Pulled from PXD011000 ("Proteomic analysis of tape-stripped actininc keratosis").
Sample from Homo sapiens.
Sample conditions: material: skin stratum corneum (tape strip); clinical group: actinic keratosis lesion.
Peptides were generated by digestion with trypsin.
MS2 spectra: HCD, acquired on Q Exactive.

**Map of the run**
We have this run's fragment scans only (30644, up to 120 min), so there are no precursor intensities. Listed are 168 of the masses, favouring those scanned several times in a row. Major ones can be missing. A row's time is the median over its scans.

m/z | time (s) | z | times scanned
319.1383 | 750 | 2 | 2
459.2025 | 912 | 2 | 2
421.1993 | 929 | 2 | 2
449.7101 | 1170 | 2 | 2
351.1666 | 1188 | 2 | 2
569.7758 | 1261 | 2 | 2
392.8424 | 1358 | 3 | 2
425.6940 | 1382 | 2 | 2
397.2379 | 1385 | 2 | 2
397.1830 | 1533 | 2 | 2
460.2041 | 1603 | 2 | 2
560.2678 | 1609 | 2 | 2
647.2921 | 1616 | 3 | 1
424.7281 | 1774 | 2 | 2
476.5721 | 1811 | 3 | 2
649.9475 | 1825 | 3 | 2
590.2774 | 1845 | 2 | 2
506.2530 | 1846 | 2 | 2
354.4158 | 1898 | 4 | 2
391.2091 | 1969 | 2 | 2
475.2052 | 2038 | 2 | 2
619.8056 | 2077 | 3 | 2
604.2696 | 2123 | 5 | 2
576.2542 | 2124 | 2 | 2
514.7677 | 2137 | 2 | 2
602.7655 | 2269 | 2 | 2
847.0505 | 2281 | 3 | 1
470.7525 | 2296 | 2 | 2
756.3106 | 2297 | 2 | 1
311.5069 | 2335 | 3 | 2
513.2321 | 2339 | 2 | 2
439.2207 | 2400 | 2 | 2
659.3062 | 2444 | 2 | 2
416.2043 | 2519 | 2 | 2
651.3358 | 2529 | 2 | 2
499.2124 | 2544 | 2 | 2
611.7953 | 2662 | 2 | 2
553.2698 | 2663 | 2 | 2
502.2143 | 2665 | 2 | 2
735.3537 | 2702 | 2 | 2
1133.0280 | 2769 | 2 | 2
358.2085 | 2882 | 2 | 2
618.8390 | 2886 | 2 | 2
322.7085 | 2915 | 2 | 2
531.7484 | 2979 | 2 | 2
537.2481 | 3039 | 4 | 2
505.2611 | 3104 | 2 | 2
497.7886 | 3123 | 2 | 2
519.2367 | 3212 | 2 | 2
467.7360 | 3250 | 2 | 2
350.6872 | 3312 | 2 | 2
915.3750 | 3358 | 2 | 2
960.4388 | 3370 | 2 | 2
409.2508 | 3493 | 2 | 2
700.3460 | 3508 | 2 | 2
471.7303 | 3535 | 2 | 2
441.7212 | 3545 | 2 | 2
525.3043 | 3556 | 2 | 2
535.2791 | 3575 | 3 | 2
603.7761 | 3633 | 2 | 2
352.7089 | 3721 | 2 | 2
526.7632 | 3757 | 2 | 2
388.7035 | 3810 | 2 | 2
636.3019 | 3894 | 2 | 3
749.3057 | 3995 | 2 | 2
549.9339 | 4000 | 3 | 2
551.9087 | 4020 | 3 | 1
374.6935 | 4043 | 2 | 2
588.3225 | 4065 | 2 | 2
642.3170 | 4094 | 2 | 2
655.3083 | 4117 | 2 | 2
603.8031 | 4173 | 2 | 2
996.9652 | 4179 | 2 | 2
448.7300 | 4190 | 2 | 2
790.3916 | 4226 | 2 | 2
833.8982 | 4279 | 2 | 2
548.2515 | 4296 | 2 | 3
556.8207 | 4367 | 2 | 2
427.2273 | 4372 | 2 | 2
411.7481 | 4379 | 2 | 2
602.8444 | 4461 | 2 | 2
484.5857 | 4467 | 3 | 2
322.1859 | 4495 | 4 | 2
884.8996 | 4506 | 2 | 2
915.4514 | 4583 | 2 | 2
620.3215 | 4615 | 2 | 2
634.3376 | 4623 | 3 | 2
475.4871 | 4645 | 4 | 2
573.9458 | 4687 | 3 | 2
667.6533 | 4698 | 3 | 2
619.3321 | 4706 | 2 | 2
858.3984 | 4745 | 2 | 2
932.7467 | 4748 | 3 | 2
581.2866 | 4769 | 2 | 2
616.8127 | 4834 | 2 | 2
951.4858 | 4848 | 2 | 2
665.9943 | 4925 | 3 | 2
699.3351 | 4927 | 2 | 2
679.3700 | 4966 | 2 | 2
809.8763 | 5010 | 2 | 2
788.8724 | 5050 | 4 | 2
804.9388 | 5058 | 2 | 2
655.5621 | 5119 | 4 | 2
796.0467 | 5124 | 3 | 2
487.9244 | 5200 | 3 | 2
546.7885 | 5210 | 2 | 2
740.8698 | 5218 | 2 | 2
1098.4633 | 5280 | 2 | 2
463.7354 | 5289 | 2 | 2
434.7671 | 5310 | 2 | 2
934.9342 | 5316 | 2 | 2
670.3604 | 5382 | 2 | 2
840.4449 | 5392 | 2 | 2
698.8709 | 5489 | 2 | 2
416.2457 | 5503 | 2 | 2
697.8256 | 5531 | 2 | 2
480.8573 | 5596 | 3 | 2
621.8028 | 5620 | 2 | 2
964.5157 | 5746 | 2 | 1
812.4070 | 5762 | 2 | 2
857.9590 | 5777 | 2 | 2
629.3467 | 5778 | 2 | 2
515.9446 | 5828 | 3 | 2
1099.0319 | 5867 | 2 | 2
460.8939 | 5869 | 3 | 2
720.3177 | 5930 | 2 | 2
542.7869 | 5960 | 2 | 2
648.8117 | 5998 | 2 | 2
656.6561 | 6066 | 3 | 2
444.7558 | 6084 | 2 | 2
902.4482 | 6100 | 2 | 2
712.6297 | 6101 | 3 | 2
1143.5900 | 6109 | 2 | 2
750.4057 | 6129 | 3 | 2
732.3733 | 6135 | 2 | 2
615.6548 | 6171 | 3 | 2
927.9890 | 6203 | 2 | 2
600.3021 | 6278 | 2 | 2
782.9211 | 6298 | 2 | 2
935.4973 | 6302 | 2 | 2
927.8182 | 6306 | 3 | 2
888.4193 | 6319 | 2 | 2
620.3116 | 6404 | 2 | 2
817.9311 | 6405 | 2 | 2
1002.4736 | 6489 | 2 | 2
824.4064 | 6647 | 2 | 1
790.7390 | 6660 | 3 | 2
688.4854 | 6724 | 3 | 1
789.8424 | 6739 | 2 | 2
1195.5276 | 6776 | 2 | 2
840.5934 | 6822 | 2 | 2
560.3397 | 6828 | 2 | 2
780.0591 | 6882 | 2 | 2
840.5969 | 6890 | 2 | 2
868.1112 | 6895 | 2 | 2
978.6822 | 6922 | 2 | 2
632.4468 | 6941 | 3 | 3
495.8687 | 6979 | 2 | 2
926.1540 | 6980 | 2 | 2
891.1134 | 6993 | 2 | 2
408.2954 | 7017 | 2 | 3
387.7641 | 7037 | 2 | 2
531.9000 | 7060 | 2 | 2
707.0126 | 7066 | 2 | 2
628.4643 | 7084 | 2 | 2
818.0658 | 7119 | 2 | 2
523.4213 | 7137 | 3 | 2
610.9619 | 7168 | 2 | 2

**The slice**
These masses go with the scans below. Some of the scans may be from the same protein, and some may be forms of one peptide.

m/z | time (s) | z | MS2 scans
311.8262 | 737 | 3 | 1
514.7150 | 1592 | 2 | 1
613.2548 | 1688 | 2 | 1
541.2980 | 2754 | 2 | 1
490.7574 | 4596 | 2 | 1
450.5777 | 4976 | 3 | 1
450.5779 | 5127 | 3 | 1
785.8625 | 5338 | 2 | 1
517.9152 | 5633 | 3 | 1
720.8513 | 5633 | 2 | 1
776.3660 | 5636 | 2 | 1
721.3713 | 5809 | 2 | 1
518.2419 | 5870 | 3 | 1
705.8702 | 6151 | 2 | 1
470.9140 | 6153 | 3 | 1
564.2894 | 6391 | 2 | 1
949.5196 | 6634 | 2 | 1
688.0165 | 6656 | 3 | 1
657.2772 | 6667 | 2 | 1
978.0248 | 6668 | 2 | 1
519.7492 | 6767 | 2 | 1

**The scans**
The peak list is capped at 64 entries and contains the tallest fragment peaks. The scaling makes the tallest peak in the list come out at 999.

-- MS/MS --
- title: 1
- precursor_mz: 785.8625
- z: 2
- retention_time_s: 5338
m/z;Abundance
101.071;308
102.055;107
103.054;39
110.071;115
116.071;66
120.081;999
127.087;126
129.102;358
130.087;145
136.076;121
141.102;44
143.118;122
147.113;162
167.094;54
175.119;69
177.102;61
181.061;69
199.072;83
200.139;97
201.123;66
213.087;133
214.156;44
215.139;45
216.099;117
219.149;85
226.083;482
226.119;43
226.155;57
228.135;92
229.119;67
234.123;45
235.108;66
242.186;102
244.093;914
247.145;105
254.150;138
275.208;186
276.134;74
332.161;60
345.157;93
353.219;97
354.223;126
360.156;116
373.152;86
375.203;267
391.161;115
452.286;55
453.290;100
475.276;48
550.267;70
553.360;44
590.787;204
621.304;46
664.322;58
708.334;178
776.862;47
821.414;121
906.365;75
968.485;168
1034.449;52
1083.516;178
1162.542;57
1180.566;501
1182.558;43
Peptide call: ENFPN(deam)FLSAC(cam)DKK
Posterior probability: 99%
Other possibilities: none close
Source protein: Protein S100-A7 (S100A7, P31151) (or a close relative)
Assignments: y1 at 147.11, y2 at 275.21, y4 at 550.27, y5 at 621.30, y6 at 708.33, y7 at 821.41, y8 at 968.49, y9 at 1083.52, y10 at 1180.57, y10^2 at 590.79, y11^2 at 664.32, b2 at 244.09, b3 at 391.16, y1-H2O at 129.10, y1-NH3 at 130.09, b2-H2O at 226.08, b3-H2O at 373.15, a1 at 102.06, a2 at 216.10, precursor-H2O^2 at 776.86, internal LS at 201.12, internal PN(deam) at 213.09, internal FPN(deam) at 360.16, imm. F at 120.08

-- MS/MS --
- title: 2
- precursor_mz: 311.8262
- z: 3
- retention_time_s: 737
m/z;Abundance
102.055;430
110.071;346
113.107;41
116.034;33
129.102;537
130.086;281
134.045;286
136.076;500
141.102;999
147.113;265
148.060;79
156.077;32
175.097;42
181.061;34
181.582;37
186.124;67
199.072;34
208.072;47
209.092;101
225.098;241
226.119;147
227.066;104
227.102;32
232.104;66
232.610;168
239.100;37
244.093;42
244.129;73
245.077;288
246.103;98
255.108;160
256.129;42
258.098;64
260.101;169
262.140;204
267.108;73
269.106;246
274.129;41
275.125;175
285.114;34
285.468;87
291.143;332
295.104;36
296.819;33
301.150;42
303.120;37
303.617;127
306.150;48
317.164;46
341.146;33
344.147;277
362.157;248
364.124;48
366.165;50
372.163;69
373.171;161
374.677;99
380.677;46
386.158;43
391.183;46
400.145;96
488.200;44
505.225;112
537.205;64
Peptide call: (cam)-KDKNEDK
Posterior probability: 80%
Other possibilities: K(cam)DKNEDK (confidence 5%)
Source protein: Protein S100-A7 (S100A7, P31151) (or a close relative)
Assignments (first sequence): y1 at 147.11, y2 at 262.14, y3 at 391.18, y4 at 505.23, y5^2 at 317.16, y6^2 at 374.68, b1 at 186.12, b2 at 301.15, y1-H2O at 129.10, y1-NH3 at 130.09, y2-H2O at 244.13, y3-H2O at 373.17, y4-NH3 at 488.20, y6-NH3^2 at 366.17, precursor-NH3^3 at 306.15, imm. E at 102.06

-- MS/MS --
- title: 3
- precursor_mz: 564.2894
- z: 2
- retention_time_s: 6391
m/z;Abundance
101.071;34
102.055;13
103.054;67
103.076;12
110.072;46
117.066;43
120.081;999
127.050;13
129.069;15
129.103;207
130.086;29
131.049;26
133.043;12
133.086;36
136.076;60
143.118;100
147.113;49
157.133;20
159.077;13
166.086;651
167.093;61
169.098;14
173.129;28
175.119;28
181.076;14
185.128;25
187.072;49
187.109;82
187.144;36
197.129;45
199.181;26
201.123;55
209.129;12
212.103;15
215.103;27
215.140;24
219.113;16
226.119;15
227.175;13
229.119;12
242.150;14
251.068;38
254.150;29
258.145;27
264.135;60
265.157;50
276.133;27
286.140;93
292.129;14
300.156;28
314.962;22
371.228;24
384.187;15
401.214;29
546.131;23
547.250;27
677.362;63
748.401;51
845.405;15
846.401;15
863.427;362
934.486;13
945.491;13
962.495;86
Peptide call: KGTNYLADVF
Posterior probability: 99%
Other possibilities: none close
Source protein: Protein S100-A7 (S100A7, P31151)
Assignments: y1 at 166.09, y2 at 265.16, b4 at 401.21, b6 at 677.36, b7 at 748.40, b8 at 863.43, b9 at 962.50, b2-NH3 at 169.10, b4-NH3 at 384.19, b5-NH3 at 547.25, b8-NH3 at 846.40, internal LA-CO at 157.13, internal GT at 159.08, internal LA at 185.13, internal AD at 187.07, internal DV-CO at 187.11, internal DV at 215.10, internal ADV at 286.14, internal LAD at 300.16, imm. F at 120.08, imm. Y at 136.08

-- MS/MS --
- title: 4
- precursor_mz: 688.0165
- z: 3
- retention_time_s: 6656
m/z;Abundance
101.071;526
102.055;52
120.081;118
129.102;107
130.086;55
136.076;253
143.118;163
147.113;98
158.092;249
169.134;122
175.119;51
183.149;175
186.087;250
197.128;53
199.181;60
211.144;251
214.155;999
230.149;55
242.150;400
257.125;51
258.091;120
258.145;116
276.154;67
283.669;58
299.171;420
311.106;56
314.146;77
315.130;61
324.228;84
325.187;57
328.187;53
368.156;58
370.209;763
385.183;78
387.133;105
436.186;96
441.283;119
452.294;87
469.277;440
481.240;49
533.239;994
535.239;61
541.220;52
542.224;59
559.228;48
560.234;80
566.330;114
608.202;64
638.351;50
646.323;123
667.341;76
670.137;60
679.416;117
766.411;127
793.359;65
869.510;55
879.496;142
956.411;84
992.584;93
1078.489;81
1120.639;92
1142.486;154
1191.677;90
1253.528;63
Peptide call: (cam)-AIGAVPLIQGEYM(ox)IPC(cam)EK
Posterior probability: 75%
Other possibilities: none close
Source protein: Cathepsin D (CTSD, P07339), if the peptide is right
Assignments: y1 at 147.11, y2 at 276.15, y3 at 436.19, y4 at 533.24, y5 at 646.32, y6 at 793.36, y9 at 1142.49, b2 at 242.15, b3 at 299.17, b4 at 370.21, b5 at 469.28, b6 at 566.33, b7 at 679.42, y1-H2O at 129.10, y1-NH3 at 130.09, y2-H2O at 258.15, y9-CH4SO at 1078.49, y10-NH3 at 1253.53, a1 at 101.07, a2 at 214.16, a5 at 441.28, internal QG-CO at 158.09, internal VP-CO at 169.13, internal PL-CO at 183.15, internal QG at 186.09, internal VP at 197.13, internal PL at 211.14, internal PC(cam) at 258.09, internal YM(ox) at 311.11, internal QGE at 315.13, internal PLI at 324.23, internal GAVP at 325.19, internal PC(cam)E at 387.13, internal PLIQGE at 638.35, imm. E at 102.06, imm. Y at 136.08

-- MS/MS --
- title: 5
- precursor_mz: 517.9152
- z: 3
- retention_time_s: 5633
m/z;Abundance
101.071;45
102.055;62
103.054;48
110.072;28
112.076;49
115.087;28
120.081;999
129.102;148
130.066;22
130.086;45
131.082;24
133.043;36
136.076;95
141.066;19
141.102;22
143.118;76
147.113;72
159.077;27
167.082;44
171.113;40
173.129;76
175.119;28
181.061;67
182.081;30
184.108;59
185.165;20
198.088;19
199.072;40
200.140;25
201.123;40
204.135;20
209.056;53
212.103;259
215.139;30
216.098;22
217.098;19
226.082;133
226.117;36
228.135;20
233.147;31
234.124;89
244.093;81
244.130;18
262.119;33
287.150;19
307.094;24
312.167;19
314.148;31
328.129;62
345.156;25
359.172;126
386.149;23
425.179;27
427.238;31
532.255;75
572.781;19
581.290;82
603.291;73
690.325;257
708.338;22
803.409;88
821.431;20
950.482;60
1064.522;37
Peptide call: no confident match

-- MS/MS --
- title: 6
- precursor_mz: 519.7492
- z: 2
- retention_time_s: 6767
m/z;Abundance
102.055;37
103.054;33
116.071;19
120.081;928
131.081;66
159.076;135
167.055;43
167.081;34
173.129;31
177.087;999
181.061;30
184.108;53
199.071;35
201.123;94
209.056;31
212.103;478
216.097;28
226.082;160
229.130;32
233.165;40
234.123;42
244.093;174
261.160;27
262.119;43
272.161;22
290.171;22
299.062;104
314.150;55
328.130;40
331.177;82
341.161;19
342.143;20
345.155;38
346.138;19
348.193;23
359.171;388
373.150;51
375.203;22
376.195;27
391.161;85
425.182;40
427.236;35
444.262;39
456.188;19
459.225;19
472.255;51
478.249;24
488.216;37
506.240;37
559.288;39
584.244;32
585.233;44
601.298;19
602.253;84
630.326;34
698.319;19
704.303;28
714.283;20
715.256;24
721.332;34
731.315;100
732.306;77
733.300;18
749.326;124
Peptide call: ENFPNFLSA
Posterior probability: 99%
Other possibilities: none close
Source protein: Protein S100-A7 (S100A7, P31151) (or a close relative)
Assignments: y2 at 177.09, y3 at 290.17, b2 at 244.09, b3 at 391.16, b4 at 488.22, b5 at 602.25, b6 at 749.33, y2-H2O at 159.08, y3-H2O at 272.16, y6-H2O at 630.33, b2-H2O at 226.08, b3-H2O at 373.15, b5-H2O at 584.24, b5-NH3 at 585.23, b6-H2O at 731.32, b6-NH3 at 732.31, a1 at 102.06, a2 at 216.10, a6 at 721.33, internal LS-CO at 173.13, internal PN-CO at 184.11, internal LS at 201.12, internal PN at 212.10, internal FL-CO at 233.17, internal NF-CO at 234.12, internal FL at 261.16, internal NF at 262.12, internal FLS at 348.19, internal NFP at 359.17, internal NFL at 375.20, internal PNFL at 472.26, internal FPNF at 506.24, internal PNFLS at 559.29, imm. F at 120.08

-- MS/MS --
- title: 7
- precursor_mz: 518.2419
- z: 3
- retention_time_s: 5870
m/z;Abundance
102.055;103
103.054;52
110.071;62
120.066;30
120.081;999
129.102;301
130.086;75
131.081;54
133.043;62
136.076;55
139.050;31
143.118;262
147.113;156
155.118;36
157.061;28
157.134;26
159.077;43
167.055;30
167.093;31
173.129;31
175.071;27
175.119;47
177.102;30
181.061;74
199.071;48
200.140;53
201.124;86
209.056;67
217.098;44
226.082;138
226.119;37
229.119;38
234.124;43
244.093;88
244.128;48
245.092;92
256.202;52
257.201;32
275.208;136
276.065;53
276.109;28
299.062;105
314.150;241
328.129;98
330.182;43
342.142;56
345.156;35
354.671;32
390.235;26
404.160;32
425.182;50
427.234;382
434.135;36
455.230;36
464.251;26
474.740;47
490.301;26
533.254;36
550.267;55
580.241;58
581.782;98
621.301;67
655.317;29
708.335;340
Against scan 1, the neutral mass is about 18.01 Da lighter. Recurring here: scan 1's b2, y1, y2, y4, y5 and y6. Moved by the same mass, divided by the ion's charge: that scan's y10^2 to 581.78, y11^2 to 655.32.
Peptide call: ENFPN(-nh3)FLSAC(cam)DKK
Posterior probability: 70%
Other possibilities: none close
Source protein: Protein S100-A7 (S100A7, P31151) (or a close relative), if the peptide is right
Assignments: y1 at 147.11, y2 at 275.21, y3 at 390.24, y4 at 550.27, y5 at 621.30, y6 at 708.34, y6^2 at 354.67, y9^2 at 533.25, y10^2 at 581.78, y11^2 at 655.32, b2 at 244.09, y1-H2O at 129.10, y1-NH3 at 130.09, b2-H2O at 226.08, a1 at 102.06, internal SA-CO at 131.08, internal SA at 159.08, internal LS-CO at 173.13, internal LS at 201.12, internal N(-nh3)F-CO at 217.10, internal DK at 244.13, internal N(-nh3)F at 245.09, internal C(cam)D at 276.07, internal FPN(-nh3) at 342.14, internal C(cam)DK at 404.16, internal SAC(cam)D at 434.14, internal PN(-nh3)FL at 455.23, imm. F at 120.08, imm. C(cam) at 133.04

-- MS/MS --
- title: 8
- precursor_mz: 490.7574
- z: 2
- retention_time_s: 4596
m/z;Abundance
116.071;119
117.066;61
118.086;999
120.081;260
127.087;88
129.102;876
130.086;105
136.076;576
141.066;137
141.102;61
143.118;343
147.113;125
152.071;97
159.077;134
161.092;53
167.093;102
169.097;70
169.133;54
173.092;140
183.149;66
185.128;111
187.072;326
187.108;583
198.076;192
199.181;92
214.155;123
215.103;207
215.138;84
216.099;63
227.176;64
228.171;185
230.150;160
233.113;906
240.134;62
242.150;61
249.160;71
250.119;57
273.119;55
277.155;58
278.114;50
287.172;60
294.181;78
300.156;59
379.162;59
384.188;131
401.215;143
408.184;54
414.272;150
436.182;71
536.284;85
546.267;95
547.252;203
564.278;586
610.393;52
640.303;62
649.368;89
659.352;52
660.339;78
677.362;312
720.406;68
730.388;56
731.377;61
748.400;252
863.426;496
Compared with scan 3, the neutral mass is about 147.06 Da lighter. The peaks in common include that scan's b4, b6, b7 and b8.
Peptide call: KGTNYLADV
Posterior probability: 99%
Other possibilities: none close
Source protein: Protein S100-A7 (S100A7, P31151)
Assignments: y1 at 118.09, y2 at 233.11, b3 at 287.17, b4 at 401.22, b5 at 564.28, b6 at 677.36, b7 at 748.40, b8 at 863.43, y2-H2O at 215.10, b2-NH3 at 169.10, b4-NH3 at 384.19, b5-H2O at 546.27, b5-NH3 at 547.25, b6-H2O at 659.35, b6-NH3 at 660.34, b7-H2O at 730.39, b7-NH3 at 731.38, a5 at 536.28, a6 at 649.37, a7 at 720.41, internal GT-H2O at 141.07, internal GT at 159.08, internal LA at 185.13, internal AD at 187.07, internal TN at 216.10, internal YL-CO at 249.16, internal NY-CO at 250.12, internal GTN at 273.12, internal YL at 277.16, internal NY at 278.11, internal LAD at 300.16, internal TNY at 379.16, internal GTNY at 436.18, imm. Y at 136.08

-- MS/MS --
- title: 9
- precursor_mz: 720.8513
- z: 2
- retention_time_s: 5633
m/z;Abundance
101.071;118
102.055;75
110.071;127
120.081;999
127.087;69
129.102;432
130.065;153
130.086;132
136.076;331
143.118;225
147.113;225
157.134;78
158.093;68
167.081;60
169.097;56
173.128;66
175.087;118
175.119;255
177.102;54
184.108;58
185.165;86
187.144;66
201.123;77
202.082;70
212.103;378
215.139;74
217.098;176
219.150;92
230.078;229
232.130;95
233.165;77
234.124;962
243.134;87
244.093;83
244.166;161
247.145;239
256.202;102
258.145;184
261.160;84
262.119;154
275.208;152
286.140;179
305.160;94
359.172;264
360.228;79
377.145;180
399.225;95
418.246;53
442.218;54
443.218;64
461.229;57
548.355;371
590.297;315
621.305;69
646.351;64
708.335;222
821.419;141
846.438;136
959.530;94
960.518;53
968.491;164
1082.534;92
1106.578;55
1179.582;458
Compared with scan 1, the neutral mass is about 130.02 Da lighter. Recurring here: scan 1's y1, y2, y5, y6, y7 and y8.
Peptide call: NFPNFLSAC(cam)DKK
Posterior probability: 99%
Other possibilities: none close
Source protein: Protein S100-A7 (S100A7, P31151) (or a close relative)
Assignments: y1 at 147.11, y2 at 275.21, y5 at 621.31, y6 at 708.34, y7 at 821.42, y8 at 968.49, y9 at 1082.53, y10 at 1179.58, y10^2 at 590.30, b2 at 262.12, b3 at 359.17, y1-H2O at 129.10, y1-NH3 at 130.09, a2 at 234.12, internal LS-CO at 173.13, internal PN-CO at 184.11, internal LS at 201.12, internal PN at 212.10, internal FL-CO at 233.17, internal FL at 261.16, imm. F at 120.08

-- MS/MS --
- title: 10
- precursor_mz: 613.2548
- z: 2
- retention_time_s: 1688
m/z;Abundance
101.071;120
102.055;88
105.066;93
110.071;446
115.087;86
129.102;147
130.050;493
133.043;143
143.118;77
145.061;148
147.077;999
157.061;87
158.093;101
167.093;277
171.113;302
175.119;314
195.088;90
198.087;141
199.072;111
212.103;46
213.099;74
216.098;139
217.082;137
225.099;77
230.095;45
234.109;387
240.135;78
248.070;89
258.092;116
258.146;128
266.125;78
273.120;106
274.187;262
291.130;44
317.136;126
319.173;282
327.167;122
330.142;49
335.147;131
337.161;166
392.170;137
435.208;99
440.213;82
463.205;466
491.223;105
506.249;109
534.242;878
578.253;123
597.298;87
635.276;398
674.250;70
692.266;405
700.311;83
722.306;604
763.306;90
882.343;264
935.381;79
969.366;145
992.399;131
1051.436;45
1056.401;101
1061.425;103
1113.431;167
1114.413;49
Peptide call: QS(-h2o)HGAAPC(cam)SGGSQ
Posterior probability: 85%
Other possibilities: none close
Source protein: Protein S100-A7 (S100A7, P31151) (or a close relative)
Assignments: y1 at 147.08, y2 at 234.11, y3 at 291.13, y7 at 692.27, y8 at 763.31, b2 at 198.09, b3 at 335.15, b4 at 392.17, b5 at 463.21, b6 at 534.24, b10 at 935.38, b11 at 992.40, y1-NH3 at 130.05, y2-H2O at 216.10, y2-NH3 at 217.08, y3-H2O at 273.12, y4-H2O at 330.14, y7-H2O at 674.25, b3-H2O at 317.14, b12-H2O at 1061.43, a1 at 101.07, a5 at 435.21, a6 at 506.25, internal SG at 145.06, internal HG-CO at 167.09, internal HG at 195.09, internal PC(cam)-CO at 230.10, internal AAP at 240.14, internal C(cam)S at 248.07, internal PC(cam) at 258.09, internal HGA at 266.13, internal HGAA at 337.16, imm. H at 110.07, imm. C(cam) at 133.04

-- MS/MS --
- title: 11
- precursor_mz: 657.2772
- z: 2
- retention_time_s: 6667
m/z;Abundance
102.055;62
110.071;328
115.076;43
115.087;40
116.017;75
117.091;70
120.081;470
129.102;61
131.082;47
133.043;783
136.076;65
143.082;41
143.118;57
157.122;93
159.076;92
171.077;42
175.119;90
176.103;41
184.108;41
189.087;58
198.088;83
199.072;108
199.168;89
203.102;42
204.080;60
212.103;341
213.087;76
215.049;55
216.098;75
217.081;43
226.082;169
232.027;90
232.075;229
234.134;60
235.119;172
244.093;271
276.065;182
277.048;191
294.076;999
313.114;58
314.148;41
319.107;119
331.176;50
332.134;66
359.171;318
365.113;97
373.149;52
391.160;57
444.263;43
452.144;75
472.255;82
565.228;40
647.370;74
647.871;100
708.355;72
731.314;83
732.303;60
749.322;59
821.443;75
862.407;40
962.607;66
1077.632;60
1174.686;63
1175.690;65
Against scan 6, the neutral mass is about 275.06 Da heavier. Recurring here: scan 6's b2, b3 and b6. Shifted by that mass: scan 6's y2 to 452.14 (y4 here), y3 to 565.23 (y5 here).
Peptide call: ENFPNFLSAC(cam)D
Posterior probability: 99%
Other possibilities: none close
Source protein: Protein S100-A7 (S100A7, P31151) (or a close relative)
Assignments: y2 at 294.08, y3 at 365.11, y4 at 452.14, y5 at 565.23, b2 at 244.09, b3 at 391.16, b6 at 749.32, b7 at 862.41, y2-H2O at 276.07, b2-H2O at 226.08, b3-H2O at 373.15, b6-H2O at 731.31, b6-NH3 at 732.30, a1 at 102.06, a2 at 216.10, internal SAC(cam) at 319.11, internal NFP at 359.17, internal PNFL at 472.26, imm. F at 120.08, imm. C(cam) at 133.04

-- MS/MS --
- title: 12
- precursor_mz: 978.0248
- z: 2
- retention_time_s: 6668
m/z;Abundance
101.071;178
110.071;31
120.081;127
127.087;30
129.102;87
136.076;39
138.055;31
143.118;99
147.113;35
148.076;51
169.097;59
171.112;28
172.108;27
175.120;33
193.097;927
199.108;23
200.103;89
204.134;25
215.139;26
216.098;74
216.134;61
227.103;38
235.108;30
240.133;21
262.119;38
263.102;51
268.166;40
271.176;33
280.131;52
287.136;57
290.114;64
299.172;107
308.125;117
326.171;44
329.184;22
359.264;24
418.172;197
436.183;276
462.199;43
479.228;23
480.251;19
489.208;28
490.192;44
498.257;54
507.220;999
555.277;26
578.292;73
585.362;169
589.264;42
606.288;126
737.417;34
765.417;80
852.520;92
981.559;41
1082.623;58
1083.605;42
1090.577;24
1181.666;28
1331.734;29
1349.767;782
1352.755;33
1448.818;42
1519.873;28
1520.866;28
Peptide call: (cam)-YSQAVPAVTEGPIPEVLK
Posterior probability: 65%
Other possibilities: none close
Source protein: Cathepsin D (CTSD, P07339), if the peptide is right
Assignments: y1 at 147.11, y3 at 359.26, y5 at 585.36, y8 at 852.52, y9 at 981.56, y11 at 1181.67, y13 at 1349.77, y15 at 1519.87, b2 at 308.13, b3 at 436.18, b4 at 507.22, b5 at 606.29, y1-H2O at 129.10, b2-H2O at 290.11, b3-H2O at 418.17, b4-H2O at 489.21, b4-NH3 at 490.19, b5-NH3 at 589.26, a1 at 193.10, a2 at 280.13, a4 at 479.23, a5 at 578.29, internal AV-CO at 143.12, internal PA at 169.10, internal AV at 171.11, internal QA-CO at 172.11, internal PE-CO at 199.11, internal QA at 200.10, internal SQ at 216.10, internal PE at 227.10, internal AVP at 268.17, internal SQA at 287.14, internal QAV at 299.17, internal PEV at 326.17, internal PAVTE at 498.26, internal PAVTEG at 555.28, imm. Q at 101.07, imm. Y at 136.08, y15 M+1 at 1520.87

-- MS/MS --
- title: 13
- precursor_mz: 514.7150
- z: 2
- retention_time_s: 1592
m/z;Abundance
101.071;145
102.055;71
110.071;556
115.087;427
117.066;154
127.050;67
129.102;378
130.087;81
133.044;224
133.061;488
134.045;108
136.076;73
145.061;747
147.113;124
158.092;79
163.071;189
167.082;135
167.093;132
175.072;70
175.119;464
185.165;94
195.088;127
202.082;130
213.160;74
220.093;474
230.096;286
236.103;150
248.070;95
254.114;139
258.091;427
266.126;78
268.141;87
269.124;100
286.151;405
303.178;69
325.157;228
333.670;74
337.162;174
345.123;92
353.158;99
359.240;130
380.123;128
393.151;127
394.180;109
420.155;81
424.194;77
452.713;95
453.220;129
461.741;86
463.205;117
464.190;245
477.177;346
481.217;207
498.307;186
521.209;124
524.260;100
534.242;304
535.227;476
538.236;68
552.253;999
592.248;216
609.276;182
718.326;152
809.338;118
Peptide call: QSHGAAPC(cam)SGG
Posterior probability: 99%
Other possibilities: none close
Source protein: Protein S100-A7 (S100A7, P31151) (or a close relative)
Assignments: y2 at 133.06, y3 at 220.09, y4 at 380.12, y5 at 477.18, b3 at 353.16, b5 at 481.22, b6 at 552.25, b7^2 at 325.16, b8 at 809.34, y3-H2O at 202.08, b4-NH3 at 393.15, b5-H2O at 463.21, b5-NH3 at 464.19, b6-H2O at 534.24, b6-NH3 at 535.23, a1 at 101.07, a5 at 453.22, a6 at 524.26, internal SG-CO at 117.07, internal SG-H2O at 127.05, internal SG at 145.06, internal HG-CO at 167.09, internal HG at 195.09, internal PC(cam)-CO at 230.10, internal C(cam)S at 248.07, internal PC(cam) at 258.09, internal HGA at 266.13, internal HGAA at 337.16, internal PC(cam)S at 345.12, imm. H at 110.07, imm. C(cam) at 133.04

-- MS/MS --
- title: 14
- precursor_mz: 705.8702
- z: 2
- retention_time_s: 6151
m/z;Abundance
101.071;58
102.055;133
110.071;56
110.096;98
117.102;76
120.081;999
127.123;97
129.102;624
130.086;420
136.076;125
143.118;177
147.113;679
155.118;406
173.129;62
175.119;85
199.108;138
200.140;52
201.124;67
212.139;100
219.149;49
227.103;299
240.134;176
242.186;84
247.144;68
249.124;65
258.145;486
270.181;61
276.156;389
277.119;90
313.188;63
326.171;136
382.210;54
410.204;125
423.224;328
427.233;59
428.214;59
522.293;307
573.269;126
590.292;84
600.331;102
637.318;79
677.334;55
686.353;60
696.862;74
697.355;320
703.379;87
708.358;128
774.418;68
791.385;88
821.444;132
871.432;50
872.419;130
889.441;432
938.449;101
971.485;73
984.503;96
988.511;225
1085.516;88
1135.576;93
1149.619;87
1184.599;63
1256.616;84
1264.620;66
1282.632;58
Peptide call: (+26)-KGTNYLADVFEK
Posterior probability: 85%
Other possibilities: none close
Source protein: Protein S100-A7 (S100A7, P31151)
Assignments: y1 at 147.11, y2 at 276.16, y3 at 423.22, y4 at 522.29, y5 at 637.32, y6 at 708.36, y7 at 821.44, y8 at 984.50, y11 at 1256.62, b1 at 155.12, b2 at 212.14, b3 at 313.19, b4 at 427.23, b5 at 590.29, b6 at 703.38, b7 at 774.42, b8 at 889.44, b9 at 988.51, b10 at 1135.58, b11 at 1264.62, y1-H2O at 129.10, y1-NH3 at 130.09, y2-H2O at 258.15, b4-NH3 at 410.20, b5-NH3 at 573.27, b6-NH3 at 686.35, b8-H2O at 871.43, b8-NH3 at 872.42, b9-NH3 at 971.49, a1 at 127.12, precursor-H2O^2 at 696.86, precursor-NH3^2 at 697.36, internal VF-CO at 219.15, internal VF at 247.14, internal FE-CO at 249.12, internal FE at 277.12, imm. E at 102.06, imm. F at 120.08, imm. Y at 136.08

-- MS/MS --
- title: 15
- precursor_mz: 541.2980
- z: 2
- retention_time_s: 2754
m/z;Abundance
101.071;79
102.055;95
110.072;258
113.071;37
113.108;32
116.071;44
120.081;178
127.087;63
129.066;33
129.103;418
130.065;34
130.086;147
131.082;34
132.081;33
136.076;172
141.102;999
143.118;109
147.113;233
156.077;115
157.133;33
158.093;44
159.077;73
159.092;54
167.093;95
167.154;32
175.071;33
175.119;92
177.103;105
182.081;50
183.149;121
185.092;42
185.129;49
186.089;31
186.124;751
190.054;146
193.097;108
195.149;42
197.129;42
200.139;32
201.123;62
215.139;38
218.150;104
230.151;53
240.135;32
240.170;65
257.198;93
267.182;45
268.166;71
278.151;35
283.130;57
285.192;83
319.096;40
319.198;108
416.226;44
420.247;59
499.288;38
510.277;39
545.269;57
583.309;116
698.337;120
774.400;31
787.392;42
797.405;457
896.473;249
Peptide call: (cam)-KVVDYTTAK
Posterior probability: 90%
Other possibilities: none close
Source protein: Ras-related protein Rab-1A (RAB1A, P62820)
Assignments: y1 at 147.11, y2 at 218.15, y3 at 319.20, y4 at 420.25, y5 at 583.31, y6 at 698.34, y7 at 797.41, y8 at 896.47, b1 at 186.12, b2 at 285.19, b4 at 499.29, y1-H2O at 129.10, y1-NH3 at 130.09, y2-H2O at 200.14, y2-NH3 at 201.12, b2-H2O at 267.18, b2-NH3 at 268.17, a2 at 257.20, imm. Y at 136.08

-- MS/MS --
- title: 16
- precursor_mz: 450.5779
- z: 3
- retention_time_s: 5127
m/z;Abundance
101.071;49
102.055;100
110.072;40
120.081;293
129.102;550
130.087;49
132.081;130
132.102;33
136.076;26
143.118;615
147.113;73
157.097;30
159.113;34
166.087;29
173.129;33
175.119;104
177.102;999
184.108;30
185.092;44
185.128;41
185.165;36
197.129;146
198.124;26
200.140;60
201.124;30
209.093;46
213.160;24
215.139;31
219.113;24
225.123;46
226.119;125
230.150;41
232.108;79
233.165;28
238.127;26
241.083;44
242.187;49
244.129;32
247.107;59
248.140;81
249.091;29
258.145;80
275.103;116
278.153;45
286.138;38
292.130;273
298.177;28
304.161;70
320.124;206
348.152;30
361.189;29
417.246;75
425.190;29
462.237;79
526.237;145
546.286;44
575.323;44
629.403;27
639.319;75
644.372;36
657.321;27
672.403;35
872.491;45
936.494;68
Peptide call: (carb)-IEKPSLLTM(ox)MK
Posterior probability: 65%
Other possibilities: none close
Source protein: Protein S100-A7 (S100A7, P31151) (or a close relative), if the peptide is right
Assignments: y1 at 147.11, y2 at 278.15, y3 at 425.19, y4 at 526.24, y5 at 639.32, y8 at 936.49, b1 at 157.10, b2 at 286.14, y1-NH3 at 130.09, y3-CH4SO at 361.19, y4-CH4SO at 462.24, y5-CH4SO at 575.32, y8-CH4SO at 872.49, a1 at 129.10, a2 at 258.15, imm. E at 102.06

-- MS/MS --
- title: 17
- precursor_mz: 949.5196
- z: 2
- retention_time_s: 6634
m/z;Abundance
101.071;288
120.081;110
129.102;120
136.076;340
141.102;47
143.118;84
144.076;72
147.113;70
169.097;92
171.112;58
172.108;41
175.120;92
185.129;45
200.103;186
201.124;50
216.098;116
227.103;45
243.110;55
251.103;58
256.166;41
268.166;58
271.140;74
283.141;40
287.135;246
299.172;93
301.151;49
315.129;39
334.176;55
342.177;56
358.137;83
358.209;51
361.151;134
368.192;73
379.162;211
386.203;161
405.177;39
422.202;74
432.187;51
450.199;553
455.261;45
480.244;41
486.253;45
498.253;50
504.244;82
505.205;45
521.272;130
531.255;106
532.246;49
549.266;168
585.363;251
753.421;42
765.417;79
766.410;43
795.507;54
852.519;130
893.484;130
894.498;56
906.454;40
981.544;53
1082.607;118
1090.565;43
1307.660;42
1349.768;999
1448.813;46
Peptide call: YSQAVPAVTEGPIPEVLK
Posterior probability: 99%
Other possibilities: none close
Source protein: Cathepsin D (CTSD, P07339)
Assignments: y1 at 147.11, y5 at 585.36, y8 at 852.52, y10 at 1082.61, y13 at 1349.77, b2 at 251.10, b3 at 379.16, b4 at 450.20, b5 at 549.27, y1-H2O at 129.10, b3-H2O at 361.15, b4-H2O at 432.19, b5-H2O at 531.26, b5-NH3 at 532.25, a4 at 422.20, a5 at 521.27, internal PA-CO at 141.10, internal AV-CO at 143.12, internal PA at 169.10, internal AV at 171.11, internal QA-CO at 172.11, internal QA at 200.10, internal VT at 201.12, internal SQ at 216.10, internal PE at 227.10, internal AVP at 268.17, internal SQA at 287.14, internal QAV at 299.17, internal SQAV at 386.20, internal PAVTE at 498.25, imm. Q at 101.07, imm. Y at 136.08

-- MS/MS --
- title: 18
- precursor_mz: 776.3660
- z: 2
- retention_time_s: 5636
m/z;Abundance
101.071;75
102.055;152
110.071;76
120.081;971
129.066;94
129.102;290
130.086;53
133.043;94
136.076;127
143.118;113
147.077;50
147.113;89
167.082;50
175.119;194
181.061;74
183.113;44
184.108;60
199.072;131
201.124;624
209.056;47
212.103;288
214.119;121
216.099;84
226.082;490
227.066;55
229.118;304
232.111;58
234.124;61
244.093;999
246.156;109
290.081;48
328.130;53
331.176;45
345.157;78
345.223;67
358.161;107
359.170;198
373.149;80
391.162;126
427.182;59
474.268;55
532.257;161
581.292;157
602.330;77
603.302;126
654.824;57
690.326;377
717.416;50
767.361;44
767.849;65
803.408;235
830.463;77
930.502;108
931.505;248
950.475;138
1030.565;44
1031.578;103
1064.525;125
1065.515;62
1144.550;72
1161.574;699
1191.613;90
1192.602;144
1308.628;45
Against scan 1, the neutral mass is about 18.99 Da lighter. The peaks in common include that scan's b2, b3 and y1. Moved by the same mass, divided by the ion's charge: that scan's y9 to 1064.53, y10 to 1161.57, y10^2 to 581.29, y11^2 to 654.82.
Peptide call: ENFPNFLSAC(cam)D(-h2o)KK
Posterior probability: 90%
Other possibilities: none close
Source protein: Protein S100-A7 (S100A7, P31151) (or a close relative)
Assignments: y1 at 147.11, y4 at 532.26, y6 at 690.33, y7 at 803.41, y8 at 950.48, y9 at 1064.53, y10 at 1161.57, y10^2 at 581.29, y11 at 1308.63, y11^2 at 654.82, b2 at 244.09, b3 at 391.16, y1-H2O at 129.10, y1-NH3 at 130.09, y10-NH3 at 1144.55, b2-H2O at 226.08, b2-NH3 at 227.07, b3-H2O at 373.15, a1 at 102.06, a2 at 216.10, precursor-H2O^2 at 767.36, precursor-NH3^2 at 767.85, internal LS-H2O at 183.11, internal PN-CO at 184.11, internal LS at 201.12, internal PN at 212.10, internal NFP at 359.17, imm. F at 120.08, imm. C(cam) at 133.04

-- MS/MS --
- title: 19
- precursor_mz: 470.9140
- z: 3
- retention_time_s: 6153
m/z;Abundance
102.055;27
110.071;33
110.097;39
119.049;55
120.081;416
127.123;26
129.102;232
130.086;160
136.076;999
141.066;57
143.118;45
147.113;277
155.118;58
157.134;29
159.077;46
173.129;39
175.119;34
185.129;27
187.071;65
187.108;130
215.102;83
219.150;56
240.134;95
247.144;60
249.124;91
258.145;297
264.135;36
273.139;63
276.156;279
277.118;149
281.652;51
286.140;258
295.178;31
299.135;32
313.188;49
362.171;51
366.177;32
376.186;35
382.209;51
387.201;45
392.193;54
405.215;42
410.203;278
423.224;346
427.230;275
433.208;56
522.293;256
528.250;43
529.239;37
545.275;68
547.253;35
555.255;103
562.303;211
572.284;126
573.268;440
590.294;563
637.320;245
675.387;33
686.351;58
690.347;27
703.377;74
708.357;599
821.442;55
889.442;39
The same neutral mass as scan 14, at another charge and at about the same time. Shared peaks include scan 14's b8, y1, y2, y3, y4, y5, y6 and y7.
Peptide call: (+26)-KGTNYLADVFEK
Posterior probability: 90%
Other possibilities: none close
Source protein: Protein S100-A7 (S100A7, P31151)
Assignments: y1 at 147.11, y2 at 276.16, y3 at 423.22, y4 at 522.29, y5 at 637.32, y6 at 708.36, y7 at 821.44, b1 at 155.12, b3 at 313.19, b4 at 427.23, b5 at 590.29, b6 at 703.38, b8 at 889.44, y1-H2O at 129.10, y1-NH3 at 130.09, y2-H2O at 258.15, y3-H2O at 405.22, y6-H2O at 690.35, b3-H2O at 295.18, b4-NH3 at 410.20, b5-H2O at 572.28, b5-NH3 at 573.27, b6-NH3 at 686.35, a1 at 127.12, a6 at 675.39, internal GT-H2O at 141.07, internal LA-CO at 157.13, internal GT at 159.08, internal LA at 185.13, internal AD at 187.07, internal DV-CO at 187.11, internal DV at 215.10, internal VF-CO at 219.15, internal VF at 247.14, internal FE-CO at 249.12, internal FE at 277.12, internal ADV at 286.14, internal DVF at 362.17, internal VFE at 376.19, internal ADVF at 433.21, imm. E at 102.06, imm. F at 120.08, imm. Y at 136.08

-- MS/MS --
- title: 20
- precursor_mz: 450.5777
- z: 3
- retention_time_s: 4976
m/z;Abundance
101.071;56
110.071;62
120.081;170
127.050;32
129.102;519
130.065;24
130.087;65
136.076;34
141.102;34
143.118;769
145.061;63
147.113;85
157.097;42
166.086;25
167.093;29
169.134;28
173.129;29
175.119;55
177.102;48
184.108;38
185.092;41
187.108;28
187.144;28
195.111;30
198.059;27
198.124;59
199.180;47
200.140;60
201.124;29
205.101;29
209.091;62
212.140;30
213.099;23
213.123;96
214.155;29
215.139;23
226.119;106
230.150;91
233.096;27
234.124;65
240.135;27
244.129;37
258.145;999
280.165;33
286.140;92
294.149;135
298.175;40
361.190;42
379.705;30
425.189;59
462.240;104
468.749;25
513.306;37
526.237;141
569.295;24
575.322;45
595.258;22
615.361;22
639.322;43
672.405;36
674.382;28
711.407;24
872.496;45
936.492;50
Peptide call: (carb)-IEKPSLLTMM(ox)K
Posterior probability: 80%
Other possibilities: none close
Source protein: Protein S100-A7 (S100A7, P31151) (or a close relative), if the peptide is right
Assignments: y1 at 147.11, y2 at 294.15, y3 at 425.19, y3^2 at 213.10, y4 at 526.24, y5 at 639.32, y8 at 936.49, y8^2 at 468.75, b1 at 157.10, b2 at 286.14, b6 at 711.41, y1-NH3 at 130.09, y2-CH4SO at 230.15, y3-CH4SO at 361.19, y4-CH4SO at 462.24, y5-CH4SO at 575.32, y8-CH4SO at 872.50, a1 at 129.10, a2 at 258.15, internal SL-CO at 173.13, internal PS at 185.09, internal LT-CO at 187.14, internal SL at 201.12, internal TM-CO at 205.10, internal LT at 215.14, internal TM at 233.10, internal PSL-H2O at 280.17, internal PSL at 298.18

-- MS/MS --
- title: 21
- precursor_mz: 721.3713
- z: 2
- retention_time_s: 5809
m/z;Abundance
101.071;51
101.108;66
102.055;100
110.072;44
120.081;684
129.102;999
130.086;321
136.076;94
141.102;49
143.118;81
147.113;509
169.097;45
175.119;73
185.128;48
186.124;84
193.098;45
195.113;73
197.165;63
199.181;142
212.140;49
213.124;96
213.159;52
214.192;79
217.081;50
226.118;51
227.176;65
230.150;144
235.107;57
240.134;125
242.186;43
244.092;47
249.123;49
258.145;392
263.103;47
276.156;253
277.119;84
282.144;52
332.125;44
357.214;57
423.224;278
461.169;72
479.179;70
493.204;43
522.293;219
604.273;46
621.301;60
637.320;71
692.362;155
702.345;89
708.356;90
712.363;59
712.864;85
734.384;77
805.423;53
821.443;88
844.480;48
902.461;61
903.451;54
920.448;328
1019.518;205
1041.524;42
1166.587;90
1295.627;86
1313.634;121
Peptide call: none found

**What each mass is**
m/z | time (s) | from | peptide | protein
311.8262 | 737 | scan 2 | (cam)-KDKNEDK (site uncertain) | S100A7 (or a close relative)
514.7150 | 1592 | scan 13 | QSHGAAPC(cam)SGG | S100A7 (or a close relative)
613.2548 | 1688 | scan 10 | QS(-h2o)HGAAPC(cam)SGGSQ | S100A7 (or a close relative)
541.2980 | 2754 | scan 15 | (cam)-KVVDYTTAK | RAB1A
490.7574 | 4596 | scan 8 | KGTNYLADV | S100A7
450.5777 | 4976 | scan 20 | (carb)-IEKPSLLTMM(ox)K (uncertain) | S100A7 (or a close relative), if the peptide is right
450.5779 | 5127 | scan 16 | (carb)-IEKPSLLTM(ox)MK (uncertain) | S100A7 (or a close relative), if the peptide is right
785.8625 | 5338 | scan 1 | ENFPN(deam)FLSAC(cam)DKK | S100A7 (or a close relative)
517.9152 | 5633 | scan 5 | unassigned | -
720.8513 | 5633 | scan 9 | NFPNFLSAC(cam)DKK | S100A7 (or a close relative)
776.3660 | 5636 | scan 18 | ENFPNFLSAC(cam)D(-h2o)KK | S100A7 (or a close relative)
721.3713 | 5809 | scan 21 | unassigned | -
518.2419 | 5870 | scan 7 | ENFPN(-nh3)FLSAC(cam)DKK (uncertain) | S100A7 (or a close relative), if the peptide is right
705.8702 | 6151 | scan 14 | (+26)-KGTNYLADVFEK | S100A7
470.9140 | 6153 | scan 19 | (+26)-KGTNYLADVFEK | S100A7
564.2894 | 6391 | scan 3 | KGTNYLADVF | S100A7
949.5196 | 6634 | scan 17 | YSQAVPAVTEGPIPEVLK | CTSD
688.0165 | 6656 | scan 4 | (cam)-AIGAVPLIQGEYM(ox)IPC(cam)EK (uncertain) | CTSD, if the peptide is right
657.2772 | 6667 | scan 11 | ENFPNFLSAC(cam)D | S100A7 (or a close relative)
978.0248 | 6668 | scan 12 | (cam)-YSQAVPAVTEGPIPEVLK (uncertain) | CTSD, if the peptide is right
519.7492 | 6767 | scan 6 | ENFPNFLSA | S100A7 (or a close relative)

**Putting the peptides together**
- Scans 1, 2, 3, 6, 8, 9, 10, 11, 13, 14, 18 and 19: 10 peptides of Protein S100-A7 (S100A7, P31151). These scans cover residues 38-68 and 89-101 of its 101 residues. 7 of the peptides could also come from a close relative. Scans 7, 16 and 20 may belong here too.